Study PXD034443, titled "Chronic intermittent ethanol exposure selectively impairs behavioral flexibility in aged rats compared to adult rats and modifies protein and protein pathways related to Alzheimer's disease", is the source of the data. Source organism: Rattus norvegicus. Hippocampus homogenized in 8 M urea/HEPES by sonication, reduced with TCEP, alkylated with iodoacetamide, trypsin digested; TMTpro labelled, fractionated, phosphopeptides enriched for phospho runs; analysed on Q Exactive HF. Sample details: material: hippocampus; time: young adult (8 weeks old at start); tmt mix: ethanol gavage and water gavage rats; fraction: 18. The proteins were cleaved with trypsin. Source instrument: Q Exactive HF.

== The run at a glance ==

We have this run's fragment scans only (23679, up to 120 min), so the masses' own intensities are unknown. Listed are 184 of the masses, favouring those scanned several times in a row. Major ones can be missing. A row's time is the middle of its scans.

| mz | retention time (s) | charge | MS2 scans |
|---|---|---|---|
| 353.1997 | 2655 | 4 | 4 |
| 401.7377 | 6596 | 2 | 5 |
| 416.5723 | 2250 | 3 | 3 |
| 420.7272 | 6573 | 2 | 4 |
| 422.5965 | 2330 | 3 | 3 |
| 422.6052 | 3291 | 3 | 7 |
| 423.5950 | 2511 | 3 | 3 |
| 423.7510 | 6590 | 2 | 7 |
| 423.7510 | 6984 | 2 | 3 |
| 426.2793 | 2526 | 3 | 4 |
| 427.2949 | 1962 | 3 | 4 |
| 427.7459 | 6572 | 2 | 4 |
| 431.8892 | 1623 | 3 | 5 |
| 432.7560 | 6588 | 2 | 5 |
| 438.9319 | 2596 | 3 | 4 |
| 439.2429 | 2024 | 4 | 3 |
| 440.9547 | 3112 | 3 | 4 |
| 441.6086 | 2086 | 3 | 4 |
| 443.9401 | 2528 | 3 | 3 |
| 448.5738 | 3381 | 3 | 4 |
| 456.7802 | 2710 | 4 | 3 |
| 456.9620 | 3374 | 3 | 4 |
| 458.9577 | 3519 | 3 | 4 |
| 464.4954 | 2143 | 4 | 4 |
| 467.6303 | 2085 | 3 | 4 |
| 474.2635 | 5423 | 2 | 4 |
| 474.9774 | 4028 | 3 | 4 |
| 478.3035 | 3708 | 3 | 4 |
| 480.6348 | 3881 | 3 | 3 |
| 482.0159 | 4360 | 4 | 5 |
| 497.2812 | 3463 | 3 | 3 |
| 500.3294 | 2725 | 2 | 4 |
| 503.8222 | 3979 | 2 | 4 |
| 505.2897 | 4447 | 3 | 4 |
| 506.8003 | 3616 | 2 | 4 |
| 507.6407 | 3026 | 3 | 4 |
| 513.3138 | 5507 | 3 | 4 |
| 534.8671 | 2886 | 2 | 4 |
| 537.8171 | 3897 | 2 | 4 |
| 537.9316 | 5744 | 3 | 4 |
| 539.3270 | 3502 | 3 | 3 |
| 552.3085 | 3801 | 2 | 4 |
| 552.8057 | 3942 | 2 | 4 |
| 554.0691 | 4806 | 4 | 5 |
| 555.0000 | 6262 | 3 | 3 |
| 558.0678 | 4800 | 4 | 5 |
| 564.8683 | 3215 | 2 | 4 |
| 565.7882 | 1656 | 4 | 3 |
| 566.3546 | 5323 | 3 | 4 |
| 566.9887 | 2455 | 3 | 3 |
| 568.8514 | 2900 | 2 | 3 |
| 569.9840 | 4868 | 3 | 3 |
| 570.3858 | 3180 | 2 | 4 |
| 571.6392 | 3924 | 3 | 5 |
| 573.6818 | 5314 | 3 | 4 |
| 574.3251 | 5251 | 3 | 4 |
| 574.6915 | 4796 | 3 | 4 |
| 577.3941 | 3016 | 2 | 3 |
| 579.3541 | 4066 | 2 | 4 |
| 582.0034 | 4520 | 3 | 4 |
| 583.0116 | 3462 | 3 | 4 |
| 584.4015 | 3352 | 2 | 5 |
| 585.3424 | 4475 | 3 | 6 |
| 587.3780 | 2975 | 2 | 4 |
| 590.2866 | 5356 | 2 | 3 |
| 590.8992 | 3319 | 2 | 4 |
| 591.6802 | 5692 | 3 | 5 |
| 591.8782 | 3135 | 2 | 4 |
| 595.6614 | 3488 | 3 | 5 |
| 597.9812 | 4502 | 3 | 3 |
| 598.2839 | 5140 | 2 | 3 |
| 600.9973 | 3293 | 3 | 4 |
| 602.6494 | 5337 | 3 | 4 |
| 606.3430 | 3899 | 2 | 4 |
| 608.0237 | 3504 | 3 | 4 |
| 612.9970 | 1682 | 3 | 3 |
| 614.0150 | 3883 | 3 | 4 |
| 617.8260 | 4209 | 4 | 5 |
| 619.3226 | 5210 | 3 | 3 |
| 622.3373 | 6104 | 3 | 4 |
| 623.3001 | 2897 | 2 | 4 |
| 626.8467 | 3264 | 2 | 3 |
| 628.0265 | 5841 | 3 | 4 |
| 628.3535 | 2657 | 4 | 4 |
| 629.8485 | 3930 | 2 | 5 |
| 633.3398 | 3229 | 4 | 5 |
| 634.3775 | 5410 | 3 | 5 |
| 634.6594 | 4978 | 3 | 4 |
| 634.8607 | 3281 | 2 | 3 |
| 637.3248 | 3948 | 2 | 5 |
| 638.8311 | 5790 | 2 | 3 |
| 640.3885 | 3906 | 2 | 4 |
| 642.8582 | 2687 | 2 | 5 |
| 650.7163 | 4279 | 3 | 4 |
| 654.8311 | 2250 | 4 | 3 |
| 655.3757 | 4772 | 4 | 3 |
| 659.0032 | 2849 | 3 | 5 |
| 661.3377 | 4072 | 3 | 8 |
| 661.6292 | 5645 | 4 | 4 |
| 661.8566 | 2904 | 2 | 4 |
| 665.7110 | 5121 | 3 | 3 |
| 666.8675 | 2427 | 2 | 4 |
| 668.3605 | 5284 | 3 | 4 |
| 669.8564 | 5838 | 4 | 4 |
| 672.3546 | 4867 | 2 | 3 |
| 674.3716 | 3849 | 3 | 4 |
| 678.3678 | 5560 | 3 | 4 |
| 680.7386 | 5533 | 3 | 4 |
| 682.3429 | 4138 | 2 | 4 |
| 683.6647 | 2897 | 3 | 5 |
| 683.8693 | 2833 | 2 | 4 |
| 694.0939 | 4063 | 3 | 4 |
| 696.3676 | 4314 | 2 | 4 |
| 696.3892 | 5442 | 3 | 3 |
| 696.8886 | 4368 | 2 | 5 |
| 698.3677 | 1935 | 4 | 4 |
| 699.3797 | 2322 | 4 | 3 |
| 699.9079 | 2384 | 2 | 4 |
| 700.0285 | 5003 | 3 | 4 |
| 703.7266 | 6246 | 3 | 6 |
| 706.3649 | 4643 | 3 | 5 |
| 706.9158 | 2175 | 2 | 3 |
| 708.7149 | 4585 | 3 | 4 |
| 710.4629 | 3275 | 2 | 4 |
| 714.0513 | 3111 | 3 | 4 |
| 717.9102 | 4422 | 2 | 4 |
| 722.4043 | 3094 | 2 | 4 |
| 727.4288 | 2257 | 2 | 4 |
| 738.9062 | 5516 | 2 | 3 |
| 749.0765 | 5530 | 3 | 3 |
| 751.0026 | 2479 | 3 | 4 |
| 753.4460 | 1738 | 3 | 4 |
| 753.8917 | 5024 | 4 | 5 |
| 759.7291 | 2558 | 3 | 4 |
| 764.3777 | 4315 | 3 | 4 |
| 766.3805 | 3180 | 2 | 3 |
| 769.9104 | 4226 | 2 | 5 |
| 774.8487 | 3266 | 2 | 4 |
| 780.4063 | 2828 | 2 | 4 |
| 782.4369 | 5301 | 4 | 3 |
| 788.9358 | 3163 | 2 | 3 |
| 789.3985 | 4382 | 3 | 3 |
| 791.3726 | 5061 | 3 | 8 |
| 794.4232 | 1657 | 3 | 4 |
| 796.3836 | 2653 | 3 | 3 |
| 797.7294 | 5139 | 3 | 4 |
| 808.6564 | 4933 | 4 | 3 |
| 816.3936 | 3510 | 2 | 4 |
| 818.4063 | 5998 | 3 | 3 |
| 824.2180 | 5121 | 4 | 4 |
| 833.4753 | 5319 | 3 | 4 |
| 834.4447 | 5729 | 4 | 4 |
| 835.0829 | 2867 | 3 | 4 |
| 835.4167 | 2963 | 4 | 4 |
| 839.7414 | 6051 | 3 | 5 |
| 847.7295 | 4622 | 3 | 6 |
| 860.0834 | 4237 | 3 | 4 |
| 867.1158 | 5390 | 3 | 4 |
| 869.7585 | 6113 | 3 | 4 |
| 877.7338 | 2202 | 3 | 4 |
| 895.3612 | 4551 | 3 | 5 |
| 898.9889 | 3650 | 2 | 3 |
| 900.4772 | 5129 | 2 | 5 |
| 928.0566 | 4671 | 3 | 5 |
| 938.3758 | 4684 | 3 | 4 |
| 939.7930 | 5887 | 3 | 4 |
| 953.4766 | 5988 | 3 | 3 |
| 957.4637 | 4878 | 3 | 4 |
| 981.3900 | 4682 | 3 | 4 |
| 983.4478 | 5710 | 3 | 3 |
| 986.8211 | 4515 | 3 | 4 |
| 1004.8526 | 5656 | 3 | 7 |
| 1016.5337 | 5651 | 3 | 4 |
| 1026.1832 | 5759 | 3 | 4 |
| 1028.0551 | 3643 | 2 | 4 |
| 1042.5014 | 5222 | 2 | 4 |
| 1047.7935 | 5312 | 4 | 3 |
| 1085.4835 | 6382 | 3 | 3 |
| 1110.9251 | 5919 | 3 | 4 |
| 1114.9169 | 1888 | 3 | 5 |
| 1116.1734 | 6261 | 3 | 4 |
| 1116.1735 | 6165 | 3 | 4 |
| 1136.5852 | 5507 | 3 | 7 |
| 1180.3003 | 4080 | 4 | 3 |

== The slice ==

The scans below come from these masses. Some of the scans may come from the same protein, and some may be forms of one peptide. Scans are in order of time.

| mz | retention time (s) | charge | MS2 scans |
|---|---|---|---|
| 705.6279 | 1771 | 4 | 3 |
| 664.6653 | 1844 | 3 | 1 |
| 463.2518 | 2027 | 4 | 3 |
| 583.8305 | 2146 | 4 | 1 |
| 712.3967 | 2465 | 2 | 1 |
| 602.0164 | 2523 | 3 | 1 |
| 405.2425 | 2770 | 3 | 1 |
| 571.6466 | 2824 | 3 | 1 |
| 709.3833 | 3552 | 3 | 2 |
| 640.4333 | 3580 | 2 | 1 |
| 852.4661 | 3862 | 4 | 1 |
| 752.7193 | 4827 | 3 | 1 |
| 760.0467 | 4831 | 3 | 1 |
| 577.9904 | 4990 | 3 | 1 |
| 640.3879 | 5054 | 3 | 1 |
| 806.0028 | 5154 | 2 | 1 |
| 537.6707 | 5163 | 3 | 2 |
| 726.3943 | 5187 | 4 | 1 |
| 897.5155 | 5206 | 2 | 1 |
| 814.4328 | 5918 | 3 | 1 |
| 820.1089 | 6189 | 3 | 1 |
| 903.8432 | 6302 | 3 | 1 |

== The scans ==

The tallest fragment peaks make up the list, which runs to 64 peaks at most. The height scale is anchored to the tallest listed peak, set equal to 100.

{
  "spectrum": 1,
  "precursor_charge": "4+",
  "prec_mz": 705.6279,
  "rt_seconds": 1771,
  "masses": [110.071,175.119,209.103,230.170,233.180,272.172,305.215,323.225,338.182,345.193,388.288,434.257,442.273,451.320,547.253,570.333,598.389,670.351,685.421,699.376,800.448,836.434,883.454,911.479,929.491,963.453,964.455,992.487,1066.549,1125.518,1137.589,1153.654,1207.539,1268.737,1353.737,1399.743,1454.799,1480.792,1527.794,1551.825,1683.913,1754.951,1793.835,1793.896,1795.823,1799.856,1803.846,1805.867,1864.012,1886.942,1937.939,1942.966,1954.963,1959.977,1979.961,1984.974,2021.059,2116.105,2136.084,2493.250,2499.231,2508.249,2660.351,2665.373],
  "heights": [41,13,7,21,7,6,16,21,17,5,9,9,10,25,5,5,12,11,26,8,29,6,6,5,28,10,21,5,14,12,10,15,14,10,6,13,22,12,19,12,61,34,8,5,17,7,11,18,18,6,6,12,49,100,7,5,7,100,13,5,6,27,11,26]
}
Best candidate: [TMTpro]-HQEHK[TMTpro]GEIDAHEDSFK[TMTpro]
Probability correct: 99%
Protein: Spectrin alpha chain, non-erythrocytic 1 (Sptan1, P16086)
Annotated peaks: 110.071 -> imm. H, 305.215 -> cleaved tag, 442.273 -> b1, 451.320 -> y1, 570.333 -> b2, 598.389 -> y2, 685.421 -> y3, 699.376 -> b3, 800.448 -> y4, 836.434 -> b4, 911.479 -> y5-H2O, 929.491 -> y5, 1066.549 -> y6, 1137.589 -> y7, 1268.737 -> b5, 1454.799 -> b7

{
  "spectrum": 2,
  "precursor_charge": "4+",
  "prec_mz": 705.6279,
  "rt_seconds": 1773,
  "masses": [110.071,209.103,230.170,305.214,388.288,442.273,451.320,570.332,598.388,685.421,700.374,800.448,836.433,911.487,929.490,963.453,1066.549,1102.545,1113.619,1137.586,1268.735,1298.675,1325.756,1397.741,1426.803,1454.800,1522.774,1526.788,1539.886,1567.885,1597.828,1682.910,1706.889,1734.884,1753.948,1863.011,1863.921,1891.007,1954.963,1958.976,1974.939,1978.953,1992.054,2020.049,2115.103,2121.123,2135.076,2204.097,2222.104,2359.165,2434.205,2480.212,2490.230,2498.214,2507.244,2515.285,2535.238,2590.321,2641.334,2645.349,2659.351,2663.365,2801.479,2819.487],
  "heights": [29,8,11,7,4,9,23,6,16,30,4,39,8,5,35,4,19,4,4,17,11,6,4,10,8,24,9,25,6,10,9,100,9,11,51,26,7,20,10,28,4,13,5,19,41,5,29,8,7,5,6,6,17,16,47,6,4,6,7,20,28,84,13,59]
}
Same precursor as scan 1 and at about the same time. Shared peaks include scan 1's b7, y1, y2, y3, y4, y5, y6 and y7.
Best candidate: [TMTpro]-HQEHK[TMTpro]GEIDAHEDSFK[TMTpro]
Probability correct: 99%
Protein: Spectrin alpha chain, non-erythrocytic 1 (Sptan1, P16086)
Annotated peaks: 110.071 -> imm. H, 209.103 -> internal AH, 305.214 -> cleaved tag, 442.273 -> b1, 451.320 -> y1, 570.332 -> b2, 598.388 -> y2, 685.421 -> y3, 800.448 -> y4, 836.433 -> b4, 911.487 -> y5-H2O, 929.490 -> y5, 1066.549 -> y6, 1102.545 -> b14-H2O++, 1137.586 -> y7, 1268.735 -> b5, 1325.756 -> b6, 1426.803 -> a7, 1454.800 -> b7, 1539.886 -> a8, 1567.885 -> b8, 1682.910 -> b9, 1753.948 -> b10, 1863.011 -> a11, 1891.007 -> b11, 1992.054 -> a12, 2020.049 -> b12, 2121.123 -> y13, 2135.076 -> b13, 2204.097 -> b14-H2O, 2222.104 -> b14, 2819.487 -> precursor

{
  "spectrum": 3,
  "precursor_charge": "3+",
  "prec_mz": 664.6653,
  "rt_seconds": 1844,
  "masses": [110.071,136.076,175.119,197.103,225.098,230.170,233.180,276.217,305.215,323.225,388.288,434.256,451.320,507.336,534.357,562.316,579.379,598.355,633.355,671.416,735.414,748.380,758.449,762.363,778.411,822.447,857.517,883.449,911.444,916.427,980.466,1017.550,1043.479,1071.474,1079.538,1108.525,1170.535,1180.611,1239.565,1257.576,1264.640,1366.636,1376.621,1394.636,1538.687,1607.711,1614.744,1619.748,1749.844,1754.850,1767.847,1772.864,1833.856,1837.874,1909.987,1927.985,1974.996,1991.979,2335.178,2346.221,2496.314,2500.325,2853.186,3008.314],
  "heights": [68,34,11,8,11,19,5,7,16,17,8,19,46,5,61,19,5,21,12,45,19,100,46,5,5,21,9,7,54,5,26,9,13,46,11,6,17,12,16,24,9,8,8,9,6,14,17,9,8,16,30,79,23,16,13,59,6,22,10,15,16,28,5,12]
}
Best candidate: [TMTpro]-EQADYC[Carbamidomethyl]VSHM[Oxidation]K[TMTpro]
Probability correct: 99%
Protein: Spectrin alpha chain, non-erythrocytic 1 (Sptan1, P16086)
Annotated peaks: 110.071 -> imm. H, 136.076 -> imm. Y, 197.103 -> internal SH-CO, 225.098 -> internal SH, 305.215 -> cleaved tag, 434.256 -> b1, 451.320 -> y1, 534.357 -> y2-CH4SO, 562.316 -> b2, 598.355 -> y2, 633.355 -> b3, 671.416 -> y3-CH4SO, 735.414 -> y3, 748.380 -> b4, 758.449 -> y4-CH4SO, 822.447 -> y4, 857.517 -> y5-CH4SO, 883.449 -> a5, 911.444 -> b5, 1017.550 -> y6-CH4SO, 1043.479 -> a6, 1071.474 -> b6, 1170.535 -> b7, 1180.611 -> y7-CH4SO, 1239.565 -> b8-H2O, 1257.576 -> b8, 1366.636 -> a9, 1376.621 -> b9-H2O, 1394.636 -> b9, 1991.979 -> precursor

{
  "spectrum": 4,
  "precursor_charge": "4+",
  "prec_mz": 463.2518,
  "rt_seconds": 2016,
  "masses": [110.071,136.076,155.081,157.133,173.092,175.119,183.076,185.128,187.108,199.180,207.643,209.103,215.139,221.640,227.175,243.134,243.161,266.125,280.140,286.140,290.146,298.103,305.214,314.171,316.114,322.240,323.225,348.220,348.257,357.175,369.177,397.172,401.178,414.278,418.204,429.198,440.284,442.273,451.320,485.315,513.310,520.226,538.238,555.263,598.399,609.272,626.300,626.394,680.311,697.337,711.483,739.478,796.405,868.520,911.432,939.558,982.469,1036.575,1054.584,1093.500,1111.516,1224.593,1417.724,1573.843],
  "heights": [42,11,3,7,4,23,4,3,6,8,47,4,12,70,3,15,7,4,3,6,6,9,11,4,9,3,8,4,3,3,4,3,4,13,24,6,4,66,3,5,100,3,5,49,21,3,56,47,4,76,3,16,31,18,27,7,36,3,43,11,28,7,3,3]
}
Best candidate: [TMTpro]-HALLEADVAAHQDR
Probability correct: 99%
Protein: Spectrin alpha chain, non-erythrocytic 1 (Sptan1, P16086)
Annotated peaks: 110.071 -> imm. H, 157.133 -> internal AL-CO, 175.119 -> y1, 185.128 -> internal AL, 199.180 -> internal LL-CO, 209.103 -> internal AH, 215.139 -> internal LE-CO, 221.640 -> b1++, 227.175 -> internal LL, 243.134 -> internal LE, 266.125 -> internal HQ, 280.140 -> internal AAH, 286.140 -> internal ADV, 290.146 -> y2, 298.103 -> internal EAD-H2O, 305.214 -> cleaved tag, 314.171 -> internal LEA, 316.114 -> internal EAD, 357.175 -> internal ADVA, 401.178 -> y3-NH3, 414.278 -> a1, 418.204 -> y3, 429.198 -> internal LEAD, 442.273 -> b1, 485.315 -> a2, 513.310 -> b2, 538.238 -> y4-NH3, 555.263 -> y4, 598.399 -> a3, 609.272 -> y5-NH3, 626.300 -> y5, 626.394 -> b3, 680.311 -> y6-NH3, 697.337 -> y6, 711.483 -> a4, 739.478 -> b4, 796.405 -> y7, 868.520 -> b5, 911.432 -> y8, 939.558 -> b6, 982.469 -> y9, 1036.575 -> b7-H2O, 1054.584 -> b7, 1093.500 -> y10-H2O, 1111.516 -> y10, 1224.593 -> y11

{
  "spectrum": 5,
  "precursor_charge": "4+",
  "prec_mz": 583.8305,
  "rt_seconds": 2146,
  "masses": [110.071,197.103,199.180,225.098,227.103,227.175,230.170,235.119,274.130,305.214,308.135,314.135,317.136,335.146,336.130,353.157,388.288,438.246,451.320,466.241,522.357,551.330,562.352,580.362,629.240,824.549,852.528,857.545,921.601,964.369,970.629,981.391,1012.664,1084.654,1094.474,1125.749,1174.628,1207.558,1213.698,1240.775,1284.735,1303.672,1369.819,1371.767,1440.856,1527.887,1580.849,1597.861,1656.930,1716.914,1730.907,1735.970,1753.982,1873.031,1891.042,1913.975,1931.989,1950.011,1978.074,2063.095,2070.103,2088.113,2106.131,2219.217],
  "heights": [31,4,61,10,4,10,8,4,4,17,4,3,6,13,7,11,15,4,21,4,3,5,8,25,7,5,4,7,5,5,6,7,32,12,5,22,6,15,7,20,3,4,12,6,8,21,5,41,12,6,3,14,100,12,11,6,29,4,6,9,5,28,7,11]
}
Best candidate: LIQSHPESAEDLK[TMTpro]EK[TMTpro]
Probability correct: 99%
Protein: Spectrin alpha chain, non-erythrocytic 1 (Sptan1, P16086)
Annotated peaks: 110.071 -> imm. H, 197.103 -> internal SH-CO, 199.180 -> a2, 225.098 -> internal SH, 227.103 -> internal PE, 227.175 -> b2, 235.119 -> internal HP, 305.214 -> cleaved tag, 314.135 -> internal PES, 335.146 -> internal QSH-H2O, 353.157 -> internal QSH, 451.320 -> y1, 466.241 -> internal IQSH, 562.352 -> y2-H2O, 580.362 -> y2, 629.240 -> internal PESAED, 1012.664 -> y3, 1125.749 -> y4, 1207.558 -> b11, 1240.775 -> y5, 1369.819 -> y6, 1440.856 -> y7, 1527.887 -> y8, 1656.930 -> y9, 1735.970 -> y10-H2O, 1753.982 -> y10, 1873.031 -> y11-H2O, 1891.042 -> y11, 1978.074 -> y12, 2088.113 -> y13-H2O, 2106.131 -> y13, 2219.217 -> y14

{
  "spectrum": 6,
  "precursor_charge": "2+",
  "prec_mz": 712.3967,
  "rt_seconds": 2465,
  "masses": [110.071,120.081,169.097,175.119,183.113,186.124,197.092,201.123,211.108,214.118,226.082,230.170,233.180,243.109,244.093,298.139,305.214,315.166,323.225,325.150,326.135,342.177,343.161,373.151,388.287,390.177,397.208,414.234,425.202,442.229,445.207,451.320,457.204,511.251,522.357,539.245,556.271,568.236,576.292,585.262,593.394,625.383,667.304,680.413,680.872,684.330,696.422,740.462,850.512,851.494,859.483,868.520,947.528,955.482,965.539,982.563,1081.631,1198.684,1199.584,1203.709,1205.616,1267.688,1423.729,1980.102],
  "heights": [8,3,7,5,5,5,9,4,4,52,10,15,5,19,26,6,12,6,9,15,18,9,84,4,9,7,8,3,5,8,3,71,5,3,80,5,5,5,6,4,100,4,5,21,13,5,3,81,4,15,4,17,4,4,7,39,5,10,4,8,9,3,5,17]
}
Best candidate: VNEVNQFAAK[TMTpro]
Probability correct: 99%
Protein: Spectrin alpha chain, non-erythrocytic 1 (Sptan1, P16086)
Annotated peaks: 120.081 -> imm. F, 186.124 -> a2, 197.092 -> b2-NH3, 214.118 -> b2, 226.082 -> internal NE-H2O, 243.109 -> internal NQ, 244.093 -> internal NE, 305.214 -> cleaved tag, 315.166 -> a3, 325.150 -> b3-H2O, 326.135 -> b3-NH3, 342.177 -> internal VNQ, 343.161 -> b3, 390.177 -> internal NQF, 414.234 -> a4, 425.202 -> b4-NH3, 442.229 -> b4, 451.320 -> y1, 457.204 -> internal NEVN, 522.357 -> y2, 539.245 -> b5-NH3, 556.271 -> b5, 593.394 -> y3, 667.304 -> b6-NH3, 684.330 -> b6, 740.462 -> y4, 851.494 -> y5-NH3, 868.520 -> y5, 965.539 -> y6-NH3, 982.563 -> y6, 1081.631 -> y7

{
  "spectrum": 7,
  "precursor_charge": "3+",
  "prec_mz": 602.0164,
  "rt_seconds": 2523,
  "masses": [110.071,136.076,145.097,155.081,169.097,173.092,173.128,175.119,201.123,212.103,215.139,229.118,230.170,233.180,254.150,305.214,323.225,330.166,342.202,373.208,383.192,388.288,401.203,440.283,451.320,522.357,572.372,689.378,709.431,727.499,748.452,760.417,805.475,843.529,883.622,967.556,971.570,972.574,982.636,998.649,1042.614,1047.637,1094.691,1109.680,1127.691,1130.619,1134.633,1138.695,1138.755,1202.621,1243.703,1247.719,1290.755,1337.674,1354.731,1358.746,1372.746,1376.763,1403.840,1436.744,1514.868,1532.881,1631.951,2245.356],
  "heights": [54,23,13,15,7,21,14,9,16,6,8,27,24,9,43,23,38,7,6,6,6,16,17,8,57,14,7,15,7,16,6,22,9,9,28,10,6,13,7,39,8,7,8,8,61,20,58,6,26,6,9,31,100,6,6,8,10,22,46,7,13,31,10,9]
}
Best candidate: ATVELYEDK[TMTpro]K[TMTpro]
Probability correct: 99%
Protein: Protein-serine/threonine kinase (Pdk3, A6IPZ9)
Annotated peaks: 136.076 -> imm. Y, 145.097 -> a2, 155.081 -> b2-H2O, 173.092 -> b2, 173.128 -> internal TV-CO, 201.123 -> internal TV, 229.118 -> internal VE, 254.150 -> b3-H2O, 305.214 -> cleaved tag, 330.166 -> internal TVE, 342.202 -> internal VEL, 373.208 -> a4, 383.192 -> b4-H2O, 401.203 -> b4, 451.320 -> y1, 883.622 -> y2, 998.649 -> y3, 1109.680 -> y4-H2O, 1127.691 -> y4, 1290.755 -> y5, 1403.840 -> y6, 1514.868 -> y7-H2O, 1532.881 -> y7, 1631.951 -> y8

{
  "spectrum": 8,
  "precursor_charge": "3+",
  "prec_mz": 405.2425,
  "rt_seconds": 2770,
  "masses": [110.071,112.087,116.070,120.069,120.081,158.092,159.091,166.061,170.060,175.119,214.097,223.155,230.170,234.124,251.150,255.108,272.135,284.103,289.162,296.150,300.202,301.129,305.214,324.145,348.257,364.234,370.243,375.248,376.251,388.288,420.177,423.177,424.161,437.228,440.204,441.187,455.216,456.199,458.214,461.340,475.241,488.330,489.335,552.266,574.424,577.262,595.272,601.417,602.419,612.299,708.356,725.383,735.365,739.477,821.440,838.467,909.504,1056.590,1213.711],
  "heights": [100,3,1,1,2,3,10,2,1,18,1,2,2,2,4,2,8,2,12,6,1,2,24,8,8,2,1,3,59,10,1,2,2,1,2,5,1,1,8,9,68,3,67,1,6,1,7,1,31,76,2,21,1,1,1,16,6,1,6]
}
Best candidate: [TMTpro]-ALLHWNR
Probability correct: 99%
Protein: Protein sel-1 homolog 1 (Sel1l, Q80Z70)
Annotated peaks: 110.071 -> imm. H, 112.087 -> imm. R-NH3, 158.092 -> y1-NH3, 159.091 -> imm. W, 175.119 -> y1, 223.155 -> internal LH-CO, 251.150 -> internal LH, 272.135 -> y2-NH3, 289.162 -> y2, 296.150 -> internal HW-CO, 301.129 -> internal WN, 305.214 -> cleaved tag, 324.145 -> internal HW, 348.257 -> a1, 364.234 -> internal LLH, 370.243 -> b4++, 376.251 -> b1, 437.228 -> internal LHW, 458.214 -> y3-NH3, 461.340 -> a2, 475.241 -> y3, 489.335 -> b2, 574.424 -> a3, 595.272 -> y4-NH3, 602.419 -> b3, 612.299 -> y4, 708.356 -> y5-NH3, 725.383 -> y5, 739.477 -> b4, 821.440 -> y6-NH3, 838.467 -> y6, 1213.711 -> precursor

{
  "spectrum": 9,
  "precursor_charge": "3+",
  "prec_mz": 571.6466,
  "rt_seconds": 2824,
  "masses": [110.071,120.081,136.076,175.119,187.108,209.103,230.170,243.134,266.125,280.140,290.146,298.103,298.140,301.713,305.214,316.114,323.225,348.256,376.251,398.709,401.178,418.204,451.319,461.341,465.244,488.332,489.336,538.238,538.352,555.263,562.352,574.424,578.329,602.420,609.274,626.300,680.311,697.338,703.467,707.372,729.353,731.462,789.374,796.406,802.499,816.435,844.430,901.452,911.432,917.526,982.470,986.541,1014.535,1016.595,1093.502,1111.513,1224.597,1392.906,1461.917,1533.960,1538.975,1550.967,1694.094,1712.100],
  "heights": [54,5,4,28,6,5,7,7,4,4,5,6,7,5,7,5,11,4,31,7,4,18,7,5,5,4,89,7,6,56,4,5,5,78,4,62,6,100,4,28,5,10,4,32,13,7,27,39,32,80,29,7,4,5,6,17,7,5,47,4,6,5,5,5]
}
Compared with scan 4, this peptide measures about 137.06 Da lighter. The peaks in common include scan 4's y4, y5, y6, y7, y8, y9, y10 and y11. Moved by the same mass: that scan's b2 to 376.251 (b1 here), b3 to 489.336 (b2 here), b4 to 602.420 (b3 here), b5 to 731.462 (b4 here), b6 to 802.499 (b5 here).
Best candidate: [TMTpro]-ALLEADVAAHQDR
Probability correct: 99%
Protein: Spectrin alpha chain, non-erythrocytic 1 (Sptan1, P16086)
Annotated peaks: 110.071 -> imm. H, 175.119 -> y1, 209.103 -> internal AH, 243.134 -> internal LE, 266.125 -> internal HQ, 280.140 -> internal AAH, 290.146 -> y2, 298.103 -> internal EAD-H2O, 305.214 -> cleaved tag, 316.114 -> internal EAD, 348.256 -> a1, 376.251 -> b1, 398.709 -> y7++, 401.178 -> y3-NH3, 418.204 -> y3, 461.341 -> a2, 489.336 -> b2, 538.238 -> y4-NH3, 555.263 -> y4, 574.424 -> a3, 602.420 -> b3, 609.274 -> y5-NH3, 626.300 -> y5, 680.311 -> y6-NH3, 697.338 -> y6, 703.467 -> a4, 731.462 -> b4, 796.406 -> y7, 802.499 -> b5, 911.432 -> y8, 917.526 -> b6, 982.470 -> y9, 1016.595 -> b7, 1093.502 -> y10-H2O, 1111.513 -> y10, 1224.597 -> y11

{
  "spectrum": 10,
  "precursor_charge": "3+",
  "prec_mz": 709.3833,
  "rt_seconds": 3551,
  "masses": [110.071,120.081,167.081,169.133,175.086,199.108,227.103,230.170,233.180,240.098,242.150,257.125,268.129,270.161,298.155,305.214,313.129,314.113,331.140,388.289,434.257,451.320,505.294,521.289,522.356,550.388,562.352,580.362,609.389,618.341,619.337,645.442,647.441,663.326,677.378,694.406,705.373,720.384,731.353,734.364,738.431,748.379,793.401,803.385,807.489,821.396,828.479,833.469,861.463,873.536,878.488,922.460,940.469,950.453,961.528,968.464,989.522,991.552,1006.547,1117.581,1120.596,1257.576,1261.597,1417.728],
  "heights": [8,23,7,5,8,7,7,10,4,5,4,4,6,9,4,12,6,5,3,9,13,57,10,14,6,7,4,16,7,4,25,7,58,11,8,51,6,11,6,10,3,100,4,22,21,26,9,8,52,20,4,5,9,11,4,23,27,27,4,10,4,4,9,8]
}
Best candidate: [TMTpro]-EANELQQW[Oxidation]INEK[TMTpro]
Probability correct: 90%
Protein: Spectrin alpha chain, non-erythrocytic 1 (Sptan1, P16086)
Annotated peaks: 242.150 -> internal LQ, 257.125 -> internal QQ, 305.214 -> cleaved tag, 331.140 -> internal QW[Oxidation], 434.257 -> b1, 451.320 -> y1, 505.294 -> b2, 562.352 -> y2-H2O, 580.362 -> y2, 619.337 -> b3, 677.378 -> y3-NH3, 694.406 -> y3, 720.384 -> a4, 731.353 -> b4-NH3, 748.379 -> b4, 807.489 -> y4, 833.469 -> a5, 861.463 -> b5, 961.528 -> a6, 989.522 -> b6, 991.552 -> y5-H2O, 1117.581 -> b7, 1120.596 -> y6-NH3

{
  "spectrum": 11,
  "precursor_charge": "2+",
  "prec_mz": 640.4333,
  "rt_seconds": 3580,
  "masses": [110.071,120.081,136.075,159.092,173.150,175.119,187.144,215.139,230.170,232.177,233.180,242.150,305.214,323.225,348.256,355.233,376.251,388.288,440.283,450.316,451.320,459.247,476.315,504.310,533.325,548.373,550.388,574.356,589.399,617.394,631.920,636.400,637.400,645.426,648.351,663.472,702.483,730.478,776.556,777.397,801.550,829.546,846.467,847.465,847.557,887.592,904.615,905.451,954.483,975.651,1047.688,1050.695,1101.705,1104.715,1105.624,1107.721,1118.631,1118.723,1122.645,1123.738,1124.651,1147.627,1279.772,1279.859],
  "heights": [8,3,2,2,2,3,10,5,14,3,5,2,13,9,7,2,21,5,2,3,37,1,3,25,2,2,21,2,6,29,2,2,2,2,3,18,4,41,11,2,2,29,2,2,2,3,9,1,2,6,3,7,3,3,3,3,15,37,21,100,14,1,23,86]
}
Best candidate: [TMTpro]-AIAGIVK[TMTpro]
Probability correct: 35%
Also possible: [TMTpro]-IAAGIVK[TMTpro], probability 10%; [TMTpro]-LAAGLVK[TMTpro], probability 10%
Annotated peaks under the best match: 242.150 -> internal IAG, 305.214 -> cleaved tag, 348.256 -> a1, 355.233 -> internal IAGI, 376.251 -> b1, 451.320 -> y1, 550.388 -> y2, 589.399 -> a4, 617.394 -> b4, 631.920 -> precursor-NH3++, 663.472 -> y3, 702.483 -> y4-H2O, 730.478 -> b5, 801.550 -> a6, 829.546 -> b6, 887.592 -> y6-NH3, 904.615 -> y6, 1279.859 -> precursor

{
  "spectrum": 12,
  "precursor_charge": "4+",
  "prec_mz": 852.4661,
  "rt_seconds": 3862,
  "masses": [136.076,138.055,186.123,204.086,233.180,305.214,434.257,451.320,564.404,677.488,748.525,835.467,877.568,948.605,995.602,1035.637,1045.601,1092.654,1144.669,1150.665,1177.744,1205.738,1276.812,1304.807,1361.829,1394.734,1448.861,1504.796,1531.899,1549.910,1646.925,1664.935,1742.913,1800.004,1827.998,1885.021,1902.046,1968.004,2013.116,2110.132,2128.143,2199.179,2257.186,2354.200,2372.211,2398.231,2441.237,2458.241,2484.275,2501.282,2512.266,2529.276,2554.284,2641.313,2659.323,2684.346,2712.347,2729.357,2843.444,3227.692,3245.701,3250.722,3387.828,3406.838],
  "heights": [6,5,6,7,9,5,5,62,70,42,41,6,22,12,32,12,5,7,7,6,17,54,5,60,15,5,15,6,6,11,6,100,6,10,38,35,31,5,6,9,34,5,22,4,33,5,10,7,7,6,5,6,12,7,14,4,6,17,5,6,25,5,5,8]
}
Best candidate: EK[TMTpro]EPIVGSTDYGK[TMTpro]DEDSAEALLK[TMTpro]
Probability correct: 99%
Protein: Spectrin alpha chain, non-erythrocytic 1 (Sptan1, P16086)
Annotated peaks: 136.076 -> imm. Y, 305.214 -> cleaved tag, 451.320 -> y1, 564.404 -> y2, 677.488 -> y3, 748.525 -> y4, 877.568 -> y5, 948.605 -> y6, 1035.637 -> y7, 1150.665 -> y8, 1394.734 -> y10, 2013.116 -> b13, 2110.132 -> b14-H2O, 2128.143 -> b14, 2257.186 -> b15, 2354.200 -> b16-H2O, 2372.211 -> b16, 2441.237 -> b17-H2O, 2512.266 -> b18-H2O, 2641.313 -> b19-H2O, 2659.323 -> b19, 2712.347 -> b20-H2O, 2843.444 -> b21, 3406.838 -> precursor

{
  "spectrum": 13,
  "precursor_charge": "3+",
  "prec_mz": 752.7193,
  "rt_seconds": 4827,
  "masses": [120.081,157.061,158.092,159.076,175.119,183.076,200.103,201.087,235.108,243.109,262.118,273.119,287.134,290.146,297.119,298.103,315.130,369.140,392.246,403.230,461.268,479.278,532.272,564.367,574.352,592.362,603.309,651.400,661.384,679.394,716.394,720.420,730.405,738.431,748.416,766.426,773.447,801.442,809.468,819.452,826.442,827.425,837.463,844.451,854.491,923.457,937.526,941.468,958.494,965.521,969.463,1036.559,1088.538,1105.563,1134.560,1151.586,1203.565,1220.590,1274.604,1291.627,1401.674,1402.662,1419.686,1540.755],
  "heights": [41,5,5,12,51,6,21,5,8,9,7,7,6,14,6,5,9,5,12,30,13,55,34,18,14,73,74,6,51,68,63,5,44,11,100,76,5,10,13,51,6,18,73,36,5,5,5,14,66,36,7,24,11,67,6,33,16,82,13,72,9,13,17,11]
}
Best candidate: [TMTpro]-SSLSSAQADFNQLAELDR
Probability correct: 99%
Protein: Spectrin alpha chain, non-erythrocytic 1 (Sptan1, P16086)
Annotated peaks: 120.081 -> imm. F, 158.092 -> y1-NH3, 159.076 -> internal SA, 175.119 -> y1, 183.076 -> internal AE-H2O, 200.103 -> internal AQ, 201.087 -> internal AE, 243.109 -> internal NQ, 262.118 -> internal FN, 273.119 -> y2-NH3, 287.134 -> internal SAQ, 290.146 -> y2, 315.130 -> internal QAD, 392.246 -> b1, 403.230 -> y3, 461.268 -> b2-H2O, 479.278 -> b2, 532.272 -> y4, 564.367 -> a3, 574.352 -> b3-H2O, 592.362 -> b3, 603.309 -> y5, 651.400 -> a4, 661.384 -> b4-H2O, 679.394 -> b4, 716.394 -> y6, 738.431 -> a5, 748.416 -> b5-H2O, 766.426 -> b5, 809.468 -> a6, 819.452 -> b6-H2O, 826.442 -> y7-H2O, 827.425 -> y7-NH3, 837.463 -> b6, 844.451 -> y7, 937.526 -> a7, 941.468 -> y8-NH3, 958.494 -> y8, 965.521 -> b7, 1036.559 -> b8, 1088.538 -> y9-NH3, 1105.563 -> y9, 1134.560 -> b9-NH3, 1151.586 -> b9, 1203.565 -> y10-NH3, 1220.590 -> y10, 1274.604 -> y11-NH3, 1291.627 -> y11, 1401.674 -> y12-H2O, 1402.662 -> y12-NH3, 1419.686 -> y12, 1540.755 -> b12

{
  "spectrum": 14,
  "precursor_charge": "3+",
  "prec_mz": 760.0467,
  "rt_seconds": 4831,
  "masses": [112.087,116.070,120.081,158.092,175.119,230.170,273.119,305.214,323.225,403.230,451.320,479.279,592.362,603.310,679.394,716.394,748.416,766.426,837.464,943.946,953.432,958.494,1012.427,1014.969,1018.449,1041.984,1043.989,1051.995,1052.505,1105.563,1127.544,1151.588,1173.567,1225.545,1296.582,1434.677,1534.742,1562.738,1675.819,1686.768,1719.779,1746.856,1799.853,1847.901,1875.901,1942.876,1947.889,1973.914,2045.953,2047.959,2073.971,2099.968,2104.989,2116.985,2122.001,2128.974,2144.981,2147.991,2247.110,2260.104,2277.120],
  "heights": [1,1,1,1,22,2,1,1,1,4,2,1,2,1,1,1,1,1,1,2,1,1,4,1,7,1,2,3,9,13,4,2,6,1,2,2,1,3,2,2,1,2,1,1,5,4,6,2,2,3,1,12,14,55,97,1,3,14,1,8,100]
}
Relative to scan 13, the neutral mass is about 21.98 Da heavier. The peaks in common include scan 13's b5, b6, y1, y3, y5, y6, y8 and y9. Moved by the same mass: that scan's b9 to 1173.567, b12 to 1562.738.
Best candidate: [TMTpro]-SSLSSAQADFNQLAELDR, carrying a sodium ion in place of a proton (+21.982 Da) at an undetermined site
Probability correct: 90%
Protein: Spectrin alpha chain, non-erythrocytic 1 (Sptan1, P16086)
Annotated peaks: 112.087 -> imm. R-NH3, 120.081 -> imm. F, 158.092 -> y1-NH3, 175.119 -> y1, 273.119 -> y2-NH3, 305.214 -> cleaved tag, 403.230 -> y3, 479.279 -> b2, 592.362 -> b3, 603.310 -> y5, 679.394 -> b4, 716.394 -> y6, 748.416 -> b5-H2O, 766.426 -> b5, 837.464 -> b6, 943.946 -> y17++, 958.494 -> y8, 1105.563 -> y9, 1173.567 -> b9, 1225.545 -> y10-NH3, 1296.582 -> y11-NH3, 1434.677 -> b11, 1534.742 -> a12, 1562.738 -> b12, 1675.819 -> b13, 1686.768 -> y15, 1746.856 -> b14, 1799.853 -> y16, 1847.901 -> a15, 1875.901 -> b15

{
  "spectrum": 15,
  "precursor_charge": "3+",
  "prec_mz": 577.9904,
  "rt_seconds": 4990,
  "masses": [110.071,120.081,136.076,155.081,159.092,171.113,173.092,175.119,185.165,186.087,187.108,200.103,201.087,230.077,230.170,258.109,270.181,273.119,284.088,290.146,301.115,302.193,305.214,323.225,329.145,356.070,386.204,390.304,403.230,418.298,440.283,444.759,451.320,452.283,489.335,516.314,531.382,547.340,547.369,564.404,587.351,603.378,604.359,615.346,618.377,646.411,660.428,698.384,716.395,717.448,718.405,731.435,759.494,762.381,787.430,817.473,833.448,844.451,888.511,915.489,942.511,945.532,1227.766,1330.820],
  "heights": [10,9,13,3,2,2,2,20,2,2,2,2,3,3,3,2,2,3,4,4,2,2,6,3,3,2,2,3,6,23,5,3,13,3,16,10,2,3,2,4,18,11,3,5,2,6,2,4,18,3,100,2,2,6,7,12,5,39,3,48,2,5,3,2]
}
Best candidate: [TMTpro]-LANDVAGAEALLDR
Probability correct: 99%
Protein: Spectrin alpha chain, non-erythrocytic 1 (Sptan1, P16086)
Annotated peaks: 171.113 -> internal VA, 173.092 -> internal AE-CO, 175.119 -> y1, 186.087 -> internal AN, 200.103 -> internal AGA, 201.087 -> internal AE, 230.077 -> internal ND, 258.109 -> internal GAE, 273.119 -> y2-NH3, 290.146 -> y2, 301.115 -> internal AND, 305.214 -> cleaved tag, 329.145 -> internal NDV, 386.204 -> y3-NH3, 390.304 -> a1, 403.230 -> y3, 418.298 -> b1, 489.335 -> b2, 516.314 -> y4, 587.351 -> y5, 603.378 -> b3, 698.384 -> y6-H2O, 716.395 -> y6, 718.405 -> b4, 787.430 -> y7, 817.473 -> b5, 844.451 -> y8, 888.511 -> b6, 915.489 -> y9, 945.532 -> b7

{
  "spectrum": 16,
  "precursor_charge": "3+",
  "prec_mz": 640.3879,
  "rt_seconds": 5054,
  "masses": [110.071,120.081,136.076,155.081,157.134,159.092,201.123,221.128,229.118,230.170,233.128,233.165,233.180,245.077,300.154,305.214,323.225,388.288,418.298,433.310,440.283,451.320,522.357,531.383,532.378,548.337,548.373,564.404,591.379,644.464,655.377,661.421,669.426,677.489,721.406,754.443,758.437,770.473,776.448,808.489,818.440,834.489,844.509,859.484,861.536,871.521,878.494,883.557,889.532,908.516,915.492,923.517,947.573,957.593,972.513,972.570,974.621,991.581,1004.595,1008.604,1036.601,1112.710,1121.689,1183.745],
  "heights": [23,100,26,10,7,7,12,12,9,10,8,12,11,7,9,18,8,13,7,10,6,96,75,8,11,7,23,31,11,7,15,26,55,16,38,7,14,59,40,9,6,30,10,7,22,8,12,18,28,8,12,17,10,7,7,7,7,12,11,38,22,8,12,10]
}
Best candidate: K[TMTpro]VEDLFLTFAK[TMTpro]
Probability correct: 95%
Protein: Spectrin alpha chain, non-erythrocytic 1 (Sptan1, P16086)
Annotated peaks: 120.081 -> imm. F, 201.123 -> internal VE-CO, 229.118 -> internal VE, 245.077 -> internal ED, 305.214 -> cleaved tag, 433.310 -> y1-H2O, 451.320 -> y1, 522.357 -> y2, 532.378 -> b2, 661.421 -> b3, 669.426 -> y3, 758.437 -> b4-H2O, 770.473 -> y4, 776.448 -> b4, 861.536 -> a5, 871.521 -> b5-H2O, 883.557 -> y5, 889.532 -> b5, 1008.604 -> a6, 1036.601 -> b6

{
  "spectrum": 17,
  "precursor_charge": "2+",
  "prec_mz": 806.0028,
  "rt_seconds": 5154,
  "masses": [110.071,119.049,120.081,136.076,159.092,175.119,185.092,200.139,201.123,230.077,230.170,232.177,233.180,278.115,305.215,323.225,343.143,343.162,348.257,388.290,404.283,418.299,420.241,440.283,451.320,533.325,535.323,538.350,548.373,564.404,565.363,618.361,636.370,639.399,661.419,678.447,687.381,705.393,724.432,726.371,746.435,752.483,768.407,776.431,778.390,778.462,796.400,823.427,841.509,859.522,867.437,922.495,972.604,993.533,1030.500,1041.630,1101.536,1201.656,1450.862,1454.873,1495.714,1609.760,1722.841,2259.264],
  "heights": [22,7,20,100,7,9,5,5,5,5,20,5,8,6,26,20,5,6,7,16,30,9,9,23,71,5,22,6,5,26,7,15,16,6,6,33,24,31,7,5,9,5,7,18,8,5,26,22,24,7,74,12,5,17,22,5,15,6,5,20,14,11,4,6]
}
Best candidate: [TMTpro]-DIVNLLTSK[TMTpro]
Probability correct: 90%
Protein: ATP-binding cassette sub-family B member 6 (Abcb6, O70595)
Annotated peaks: 305.215 -> cleaved tag, 420.241 -> b1, 451.320 -> y1, 533.325 -> b2, 538.350 -> y2, 639.399 -> y3, 746.435 -> b4, 752.483 -> y4, 841.509 -> b5-H2O, 859.522 -> b5, 972.604 -> b6

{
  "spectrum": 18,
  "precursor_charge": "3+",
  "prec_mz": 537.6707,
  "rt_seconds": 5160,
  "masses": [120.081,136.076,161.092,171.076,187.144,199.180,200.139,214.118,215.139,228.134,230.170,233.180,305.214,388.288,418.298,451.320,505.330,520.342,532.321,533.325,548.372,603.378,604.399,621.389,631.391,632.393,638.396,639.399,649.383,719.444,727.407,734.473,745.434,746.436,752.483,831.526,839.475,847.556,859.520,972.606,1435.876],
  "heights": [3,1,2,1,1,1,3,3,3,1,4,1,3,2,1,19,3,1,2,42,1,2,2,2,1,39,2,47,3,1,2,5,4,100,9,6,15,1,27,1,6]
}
Same neutral mass as scan 17, at another charge and at about the same time. The peaks in common include scan 17's b2, b4, b5, b6, y1, y3 and y4.
Best candidate: [TMTpro]-DIVNLLTSK[TMTpro]
Probability correct: 98%
Protein: ATP-binding cassette sub-family B member 6 (Abcb6, O70595)
Annotated peaks: 187.144 -> internal LT-CO, 200.139 -> internal NL-CO, 214.118 -> internal VN, 215.139 -> internal LT, 228.134 -> internal NL, 305.214 -> cleaved tag, 451.320 -> y1, 505.330 -> a2, 520.342 -> y2-H2O, 533.325 -> b2, 604.399 -> a3, 621.389 -> y3-H2O, 632.393 -> b3, 639.399 -> y3, 734.473 -> y4-H2O, 746.436 -> b4, 752.483 -> y4, 831.526 -> a5, 847.556 -> y5-H2O, 859.520 -> b5, 972.606 -> b6

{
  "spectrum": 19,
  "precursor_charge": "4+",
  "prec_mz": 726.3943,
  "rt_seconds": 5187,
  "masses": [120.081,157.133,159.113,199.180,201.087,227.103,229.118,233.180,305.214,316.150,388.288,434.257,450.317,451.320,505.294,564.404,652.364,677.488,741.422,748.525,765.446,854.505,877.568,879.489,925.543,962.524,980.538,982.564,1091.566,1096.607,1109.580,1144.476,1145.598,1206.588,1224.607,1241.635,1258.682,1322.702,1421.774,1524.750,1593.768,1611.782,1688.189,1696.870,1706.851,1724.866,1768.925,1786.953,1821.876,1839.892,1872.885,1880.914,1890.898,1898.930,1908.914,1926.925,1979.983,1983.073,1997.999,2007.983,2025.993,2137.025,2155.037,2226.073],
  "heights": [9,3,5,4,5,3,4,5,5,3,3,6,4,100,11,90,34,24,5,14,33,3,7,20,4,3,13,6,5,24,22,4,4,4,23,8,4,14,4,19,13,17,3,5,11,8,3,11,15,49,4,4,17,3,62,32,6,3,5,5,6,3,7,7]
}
Best candidate: EAFLNTEDK[TMTpro]GDSLDSVEALIK[TMTpro]
Probability correct: 99%
Protein: Spectrin alpha chain, non-erythrocytic 1 (Sptan1, P16086)
Annotated peaks: 120.081 -> imm. F, 201.087 -> b2, 229.118 -> internal LD, 305.214 -> cleaved tag, 316.150 -> internal DSL, 451.320 -> y1, 564.404 -> y2, 677.488 -> y3, 748.525 -> y4, 877.568 -> y5, 1524.750 -> b11, 1593.768 -> b12-H2O, 1611.782 -> b12, 1696.870 -> a13, 1706.851 -> b13-H2O, 1724.866 -> b13, 1821.876 -> b14-H2O, 1839.892 -> b14, 1898.930 -> a15, 1908.914 -> b15-H2O, 1926.925 -> b15, 1997.999 -> a16, 2007.983 -> b16-H2O, 2025.993 -> b16, 2137.025 -> b17-H2O, 2155.037 -> b17, 2226.073 -> b18

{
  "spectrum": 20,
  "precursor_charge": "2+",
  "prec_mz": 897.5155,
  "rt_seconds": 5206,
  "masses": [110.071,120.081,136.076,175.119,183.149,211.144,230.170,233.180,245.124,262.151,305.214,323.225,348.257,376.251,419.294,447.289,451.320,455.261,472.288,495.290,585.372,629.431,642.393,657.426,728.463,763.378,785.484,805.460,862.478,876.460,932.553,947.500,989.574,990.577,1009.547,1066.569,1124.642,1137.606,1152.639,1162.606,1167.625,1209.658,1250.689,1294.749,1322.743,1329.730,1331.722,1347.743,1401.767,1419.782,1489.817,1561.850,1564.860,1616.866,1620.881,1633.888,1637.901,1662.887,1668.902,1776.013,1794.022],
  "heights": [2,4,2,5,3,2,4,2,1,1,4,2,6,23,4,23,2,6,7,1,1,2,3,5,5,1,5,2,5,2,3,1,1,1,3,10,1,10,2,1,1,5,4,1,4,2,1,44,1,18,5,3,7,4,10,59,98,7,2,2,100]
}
Best candidate: [TMTpro]-AAPLAGFGYGLPISR
Probability correct: 99%
Protein: Protein-serine/threonine kinase (Pdk3, A6IPZ9)
Annotated peaks: 120.081 -> imm. F, 136.076 -> imm. Y, 175.119 -> y1, 245.124 -> y2-NH3, 262.151 -> y2, 305.214 -> cleaved tag, 348.257 -> a1, 376.251 -> b1, 419.294 -> a2, 447.289 -> b2, 455.261 -> y4-NH3, 472.288 -> y4, 585.372 -> y5, 629.431 -> a4, 642.393 -> y6, 657.426 -> b4, 728.463 -> b5, 785.484 -> b6, 805.460 -> y7, 862.478 -> y8, 932.553 -> b7, 989.574 -> b8, 990.577 -> b8 13C, 1009.547 -> y9, 1066.569 -> y10, 1124.642 -> a9, 1137.606 -> y11, 1152.639 -> b9, 1209.658 -> b10, 1250.689 -> y12, 1294.749 -> a11, 1322.743 -> b11, 1329.730 -> y13-H2O, 1347.743 -> y13, 1794.022 -> precursor

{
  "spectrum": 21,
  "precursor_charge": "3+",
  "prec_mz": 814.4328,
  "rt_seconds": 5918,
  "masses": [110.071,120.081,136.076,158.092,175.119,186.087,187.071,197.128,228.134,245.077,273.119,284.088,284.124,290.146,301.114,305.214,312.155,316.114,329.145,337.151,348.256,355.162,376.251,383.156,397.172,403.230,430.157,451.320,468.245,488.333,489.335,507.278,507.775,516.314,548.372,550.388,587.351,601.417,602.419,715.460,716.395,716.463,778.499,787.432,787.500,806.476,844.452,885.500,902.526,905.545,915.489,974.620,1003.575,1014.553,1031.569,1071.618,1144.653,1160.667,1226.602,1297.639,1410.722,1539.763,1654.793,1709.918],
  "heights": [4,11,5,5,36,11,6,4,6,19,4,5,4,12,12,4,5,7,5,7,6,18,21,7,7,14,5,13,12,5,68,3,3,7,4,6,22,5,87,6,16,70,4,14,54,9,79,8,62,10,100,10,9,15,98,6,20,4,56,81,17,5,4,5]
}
Relative to scan 15, the neutral mass is about 709.33 Da heavier. The peaks in common include that scan's y2, y3, y4, y5, y6, y7, y8 and y9.
Best candidate: [TMTpro]-ALINADELAN[Ammonia-loss]DVAGAEALLDR
Probability correct: 75%
Protein: Spectrin alpha chain, non-erythrocytic 1 (Sptan1, P16086), if the peptide is right
Annotated peaks: 158.092 -> y1-NH3, 175.119 -> y1, 186.087 -> internal NA, 187.071 -> internal AD, 228.134 -> internal IN, 245.077 -> internal DE, 273.119 -> y2-NH3, 284.088 -> internal AN[Ammonia-loss]D, 290.146 -> y2, 301.114 -> internal NAD, 305.214 -> cleaved tag, 316.114 -> internal ADE, 329.145 -> internal AGAE, 348.256 -> a1, 376.251 -> b1, 383.156 -> internal AN[Ammonia-loss]DV, 397.172 -> internal LAN[Ammonia-loss]D, 403.230 -> y3, 430.157 -> internal NADE, 489.335 -> b2, 516.314 -> y4, 587.351 -> y5, 602.419 -> b3, 716.395 -> y6, 716.463 -> b4, 787.432 -> y7, 787.500 -> b5, 844.452 -> y8, 885.500 -> b6-NH3, 902.526 -> b6, 915.489 -> y9, 1003.575 -> a7, 1014.553 -> y10, 1031.569 -> b7, 1144.653 -> b8, 1226.602 -> y12, 1297.639 -> y13, 1410.722 -> y14, 1539.763 -> y15, 1654.793 -> y16

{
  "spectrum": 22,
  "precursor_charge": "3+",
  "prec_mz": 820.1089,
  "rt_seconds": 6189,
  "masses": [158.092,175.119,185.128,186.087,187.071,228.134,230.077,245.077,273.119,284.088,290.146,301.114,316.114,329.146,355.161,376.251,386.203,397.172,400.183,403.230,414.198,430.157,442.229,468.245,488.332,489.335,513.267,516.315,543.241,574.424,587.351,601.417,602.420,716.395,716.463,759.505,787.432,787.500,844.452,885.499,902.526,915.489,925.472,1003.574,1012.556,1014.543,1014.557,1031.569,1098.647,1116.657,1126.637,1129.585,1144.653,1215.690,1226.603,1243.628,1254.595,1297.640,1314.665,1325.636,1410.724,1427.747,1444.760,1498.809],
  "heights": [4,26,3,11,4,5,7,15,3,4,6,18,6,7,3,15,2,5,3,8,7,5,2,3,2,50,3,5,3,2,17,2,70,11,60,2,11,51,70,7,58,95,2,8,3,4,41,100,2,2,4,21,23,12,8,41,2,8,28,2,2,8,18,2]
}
Compared with scan 15, the neutral mass is about 726.36 Da heavier. Recurring here: that scan's y2, y3, y4, y5, y6, y7, y8 and y9. Moved by the same mass: scan 15's b1 to 1144.653 (b8 here), b2 to 1215.690 (b9 here), b4 to 1444.760 (b11 here).
Best candidate: [TMTpro]-ALINADELANDVAGAEALLDR
Probability correct: 99%
Protein: Spectrin alpha chain, non-erythrocytic 1 (Sptan1, P16086)
Annotated peaks: 158.092 -> y1-NH3, 175.119 -> y1, 185.128 -> internal LA, 186.087 -> internal NA, 187.071 -> internal AD, 228.134 -> internal IN, 230.077 -> internal ND, 245.077 -> internal DE, 273.119 -> y2-NH3, 290.146 -> y2, 301.114 -> internal NAD, 316.114 -> internal ADE, 329.146 -> internal NDV, 376.251 -> b1, 386.203 -> y3-NH3, 400.183 -> internal ANDV, 403.230 -> y3, 414.198 -> internal INAD, 430.157 -> internal NADE, 489.335 -> b2, 516.315 -> y4, 574.424 -> a3, 587.351 -> y5, 602.420 -> b3, 716.395 -> y6, 716.463 -> b4, 759.505 -> a5, 787.432 -> y7, 787.500 -> b5, 844.452 -> y8, 885.499 -> b6-NH3, 902.526 -> b6, 915.489 -> y9, 1003.574 -> a7, 1014.543 -> b7-NH3, 1014.557 -> y10, 1031.569 -> b7, 1116.657 -> a8, 1126.637 -> b8-H2O, 1129.585 -> y11, 1144.653 -> b8, 1215.690 -> b9, 1226.603 -> y12-NH3, 1243.628 -> y12, 1297.640 -> y13-NH3, 1314.665 -> y13, 1410.724 -> y14-NH3, 1427.747 -> y14, 1444.760 -> b11

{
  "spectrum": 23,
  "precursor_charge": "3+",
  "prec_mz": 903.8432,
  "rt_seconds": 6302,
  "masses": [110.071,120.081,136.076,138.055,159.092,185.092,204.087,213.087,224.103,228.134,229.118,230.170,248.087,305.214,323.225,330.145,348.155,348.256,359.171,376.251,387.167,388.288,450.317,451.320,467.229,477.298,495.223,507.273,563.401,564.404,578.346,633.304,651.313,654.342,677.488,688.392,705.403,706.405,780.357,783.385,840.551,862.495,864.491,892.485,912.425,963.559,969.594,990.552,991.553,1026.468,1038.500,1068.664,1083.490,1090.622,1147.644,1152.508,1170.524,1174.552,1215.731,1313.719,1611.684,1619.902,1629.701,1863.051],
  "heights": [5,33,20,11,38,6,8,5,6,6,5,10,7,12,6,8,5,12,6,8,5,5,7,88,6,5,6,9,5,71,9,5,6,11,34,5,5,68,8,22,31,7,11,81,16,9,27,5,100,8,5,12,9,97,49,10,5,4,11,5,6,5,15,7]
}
Best candidate: [TMTpro]-ATTQWVVGPSYFVEYLIK[TMTpro]
Probability correct: 99%
Protein: Fetuin-B (Fetub, Q9QX79)
Annotated peaks: 120.081 -> imm. F, 136.076 -> imm. Y, 159.092 -> imm. W, 185.092 -> internal PS, 229.118 -> internal VE, 305.214 -> cleaved tag, 330.145 -> internal PSY-H2O, 348.155 -> internal PSY, 348.256 -> a1, 376.251 -> b1, 451.320 -> y1, 477.298 -> b2, 495.223 -> internal PSYF, 564.404 -> y2, 578.346 -> b3, 677.488 -> y3, 688.392 -> b4-H2O, 706.405 -> b4, 840.551 -> y4, 864.491 -> a5, 892.485 -> b5, 963.559 -> a6, 969.594 -> y5, 991.553 -> b6, 1068.664 -> y6, 1090.622 -> b7, 1147.644 -> b8, 1215.731 -> y7, 1313.719 -> b10-H2O, 1619.902 -> y11

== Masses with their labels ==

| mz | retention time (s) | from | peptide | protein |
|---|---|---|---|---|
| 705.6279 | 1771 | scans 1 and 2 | [TMTpro]-HQEHK[TMTpro]GEIDAHEDSFK[TMTpro] | Sptan1 |
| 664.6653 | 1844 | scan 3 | [TMTpro]-EQADYC[Carbamidomethyl]VSHM[Oxidation]K[TMTpro] | Sptan1 |
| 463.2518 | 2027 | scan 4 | [TMTpro]-HALLEADVAAHQDR | Sptan1 |
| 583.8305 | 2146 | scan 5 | LIQSHPESAEDLK[TMTpro]EK[TMTpro] | Sptan1 |
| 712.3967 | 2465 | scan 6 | VNEVNQFAAK[TMTpro] | Sptan1 |
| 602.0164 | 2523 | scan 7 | ATVELYEDK[TMTpro]K[TMTpro] | Pdk3 |
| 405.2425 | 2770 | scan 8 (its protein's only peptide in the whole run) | [TMTpro]-ALLHWNR | Sel1l (rests on one peptide) |
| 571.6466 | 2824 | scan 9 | [TMTpro]-ALLEADVAAHQDR | Sptan1 |
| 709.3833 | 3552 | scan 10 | [TMTpro]-EANELQQW[Oxidation]INEK[TMTpro] | Sptan1 |
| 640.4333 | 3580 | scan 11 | [TMTpro]-AIAGIVK[TMTpro] (only a guess) | - |
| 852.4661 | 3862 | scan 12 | EK[TMTpro]EPIVGSTDYGK[TMTpro]DEDSAEALLK[TMTpro] | Sptan1 |
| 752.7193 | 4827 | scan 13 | [TMTpro]-SSLSSAQADFNQLAELDR | Sptan1 |
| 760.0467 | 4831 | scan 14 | [TMTpro]-SSLSSAQADFNQLAELDR with a sodium ion in place of a proton (+21.982 Da) (unlocalised) | Sptan1 |
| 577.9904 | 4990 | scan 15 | [TMTpro]-LANDVAGAEALLDR | Sptan1 |
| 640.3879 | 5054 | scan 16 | K[TMTpro]VEDLFLTFAK[TMTpro] | Sptan1 |
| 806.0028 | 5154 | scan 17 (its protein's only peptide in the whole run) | [TMTpro]-DIVNLLTSK[TMTpro] | Abcb6 (rests on one peptide) |
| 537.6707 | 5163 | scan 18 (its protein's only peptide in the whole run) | [TMTpro]-DIVNLLTSK[TMTpro] | Abcb6 (rests on one peptide) |
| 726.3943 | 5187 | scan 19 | EAFLNTEDK[TMTpro]GDSLDSVEALIK[TMTpro] | Sptan1 |
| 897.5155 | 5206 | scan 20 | [TMTpro]-AAPLAGFGYGLPISR | Pdk3 |
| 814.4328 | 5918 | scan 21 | [TMTpro]-ALINADELAN[Ammonia-loss]DVAGAEALLDR (uncertain) | Sptan1, if the peptide is right |
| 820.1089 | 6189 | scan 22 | [TMTpro]-ALINADELANDVAGAEALLDR | Sptan1 |
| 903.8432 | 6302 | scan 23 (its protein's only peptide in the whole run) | [TMTpro]-ATTQWVVGPSYFVEYLIK[TMTpro] | Fetub (rests on one peptide) |

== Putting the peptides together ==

- Scans 1, 2, 3, 4, 5, 6, 9, 10, 12, 13, 14, 15, 16, 19 and 22: 13 peptides of Spectrin alpha chain, non-erythrocytic 1 (Sptan1, P16086). These scans cover residues 205-214, 382-418, 720-733, 908-930, 1099-1110, 1299-1313, 1465-1485, 2088-2098, 2138-2155 and 2436-2446 of its 2472 residues. Scan 21 may belong here too.
- Scans 7 and 20: 2 peptides of Protein-serine/threonine kinase (Pdk3, A6IPZ9). These scans cover residues 255-264 and 318-332 of its 415 residues.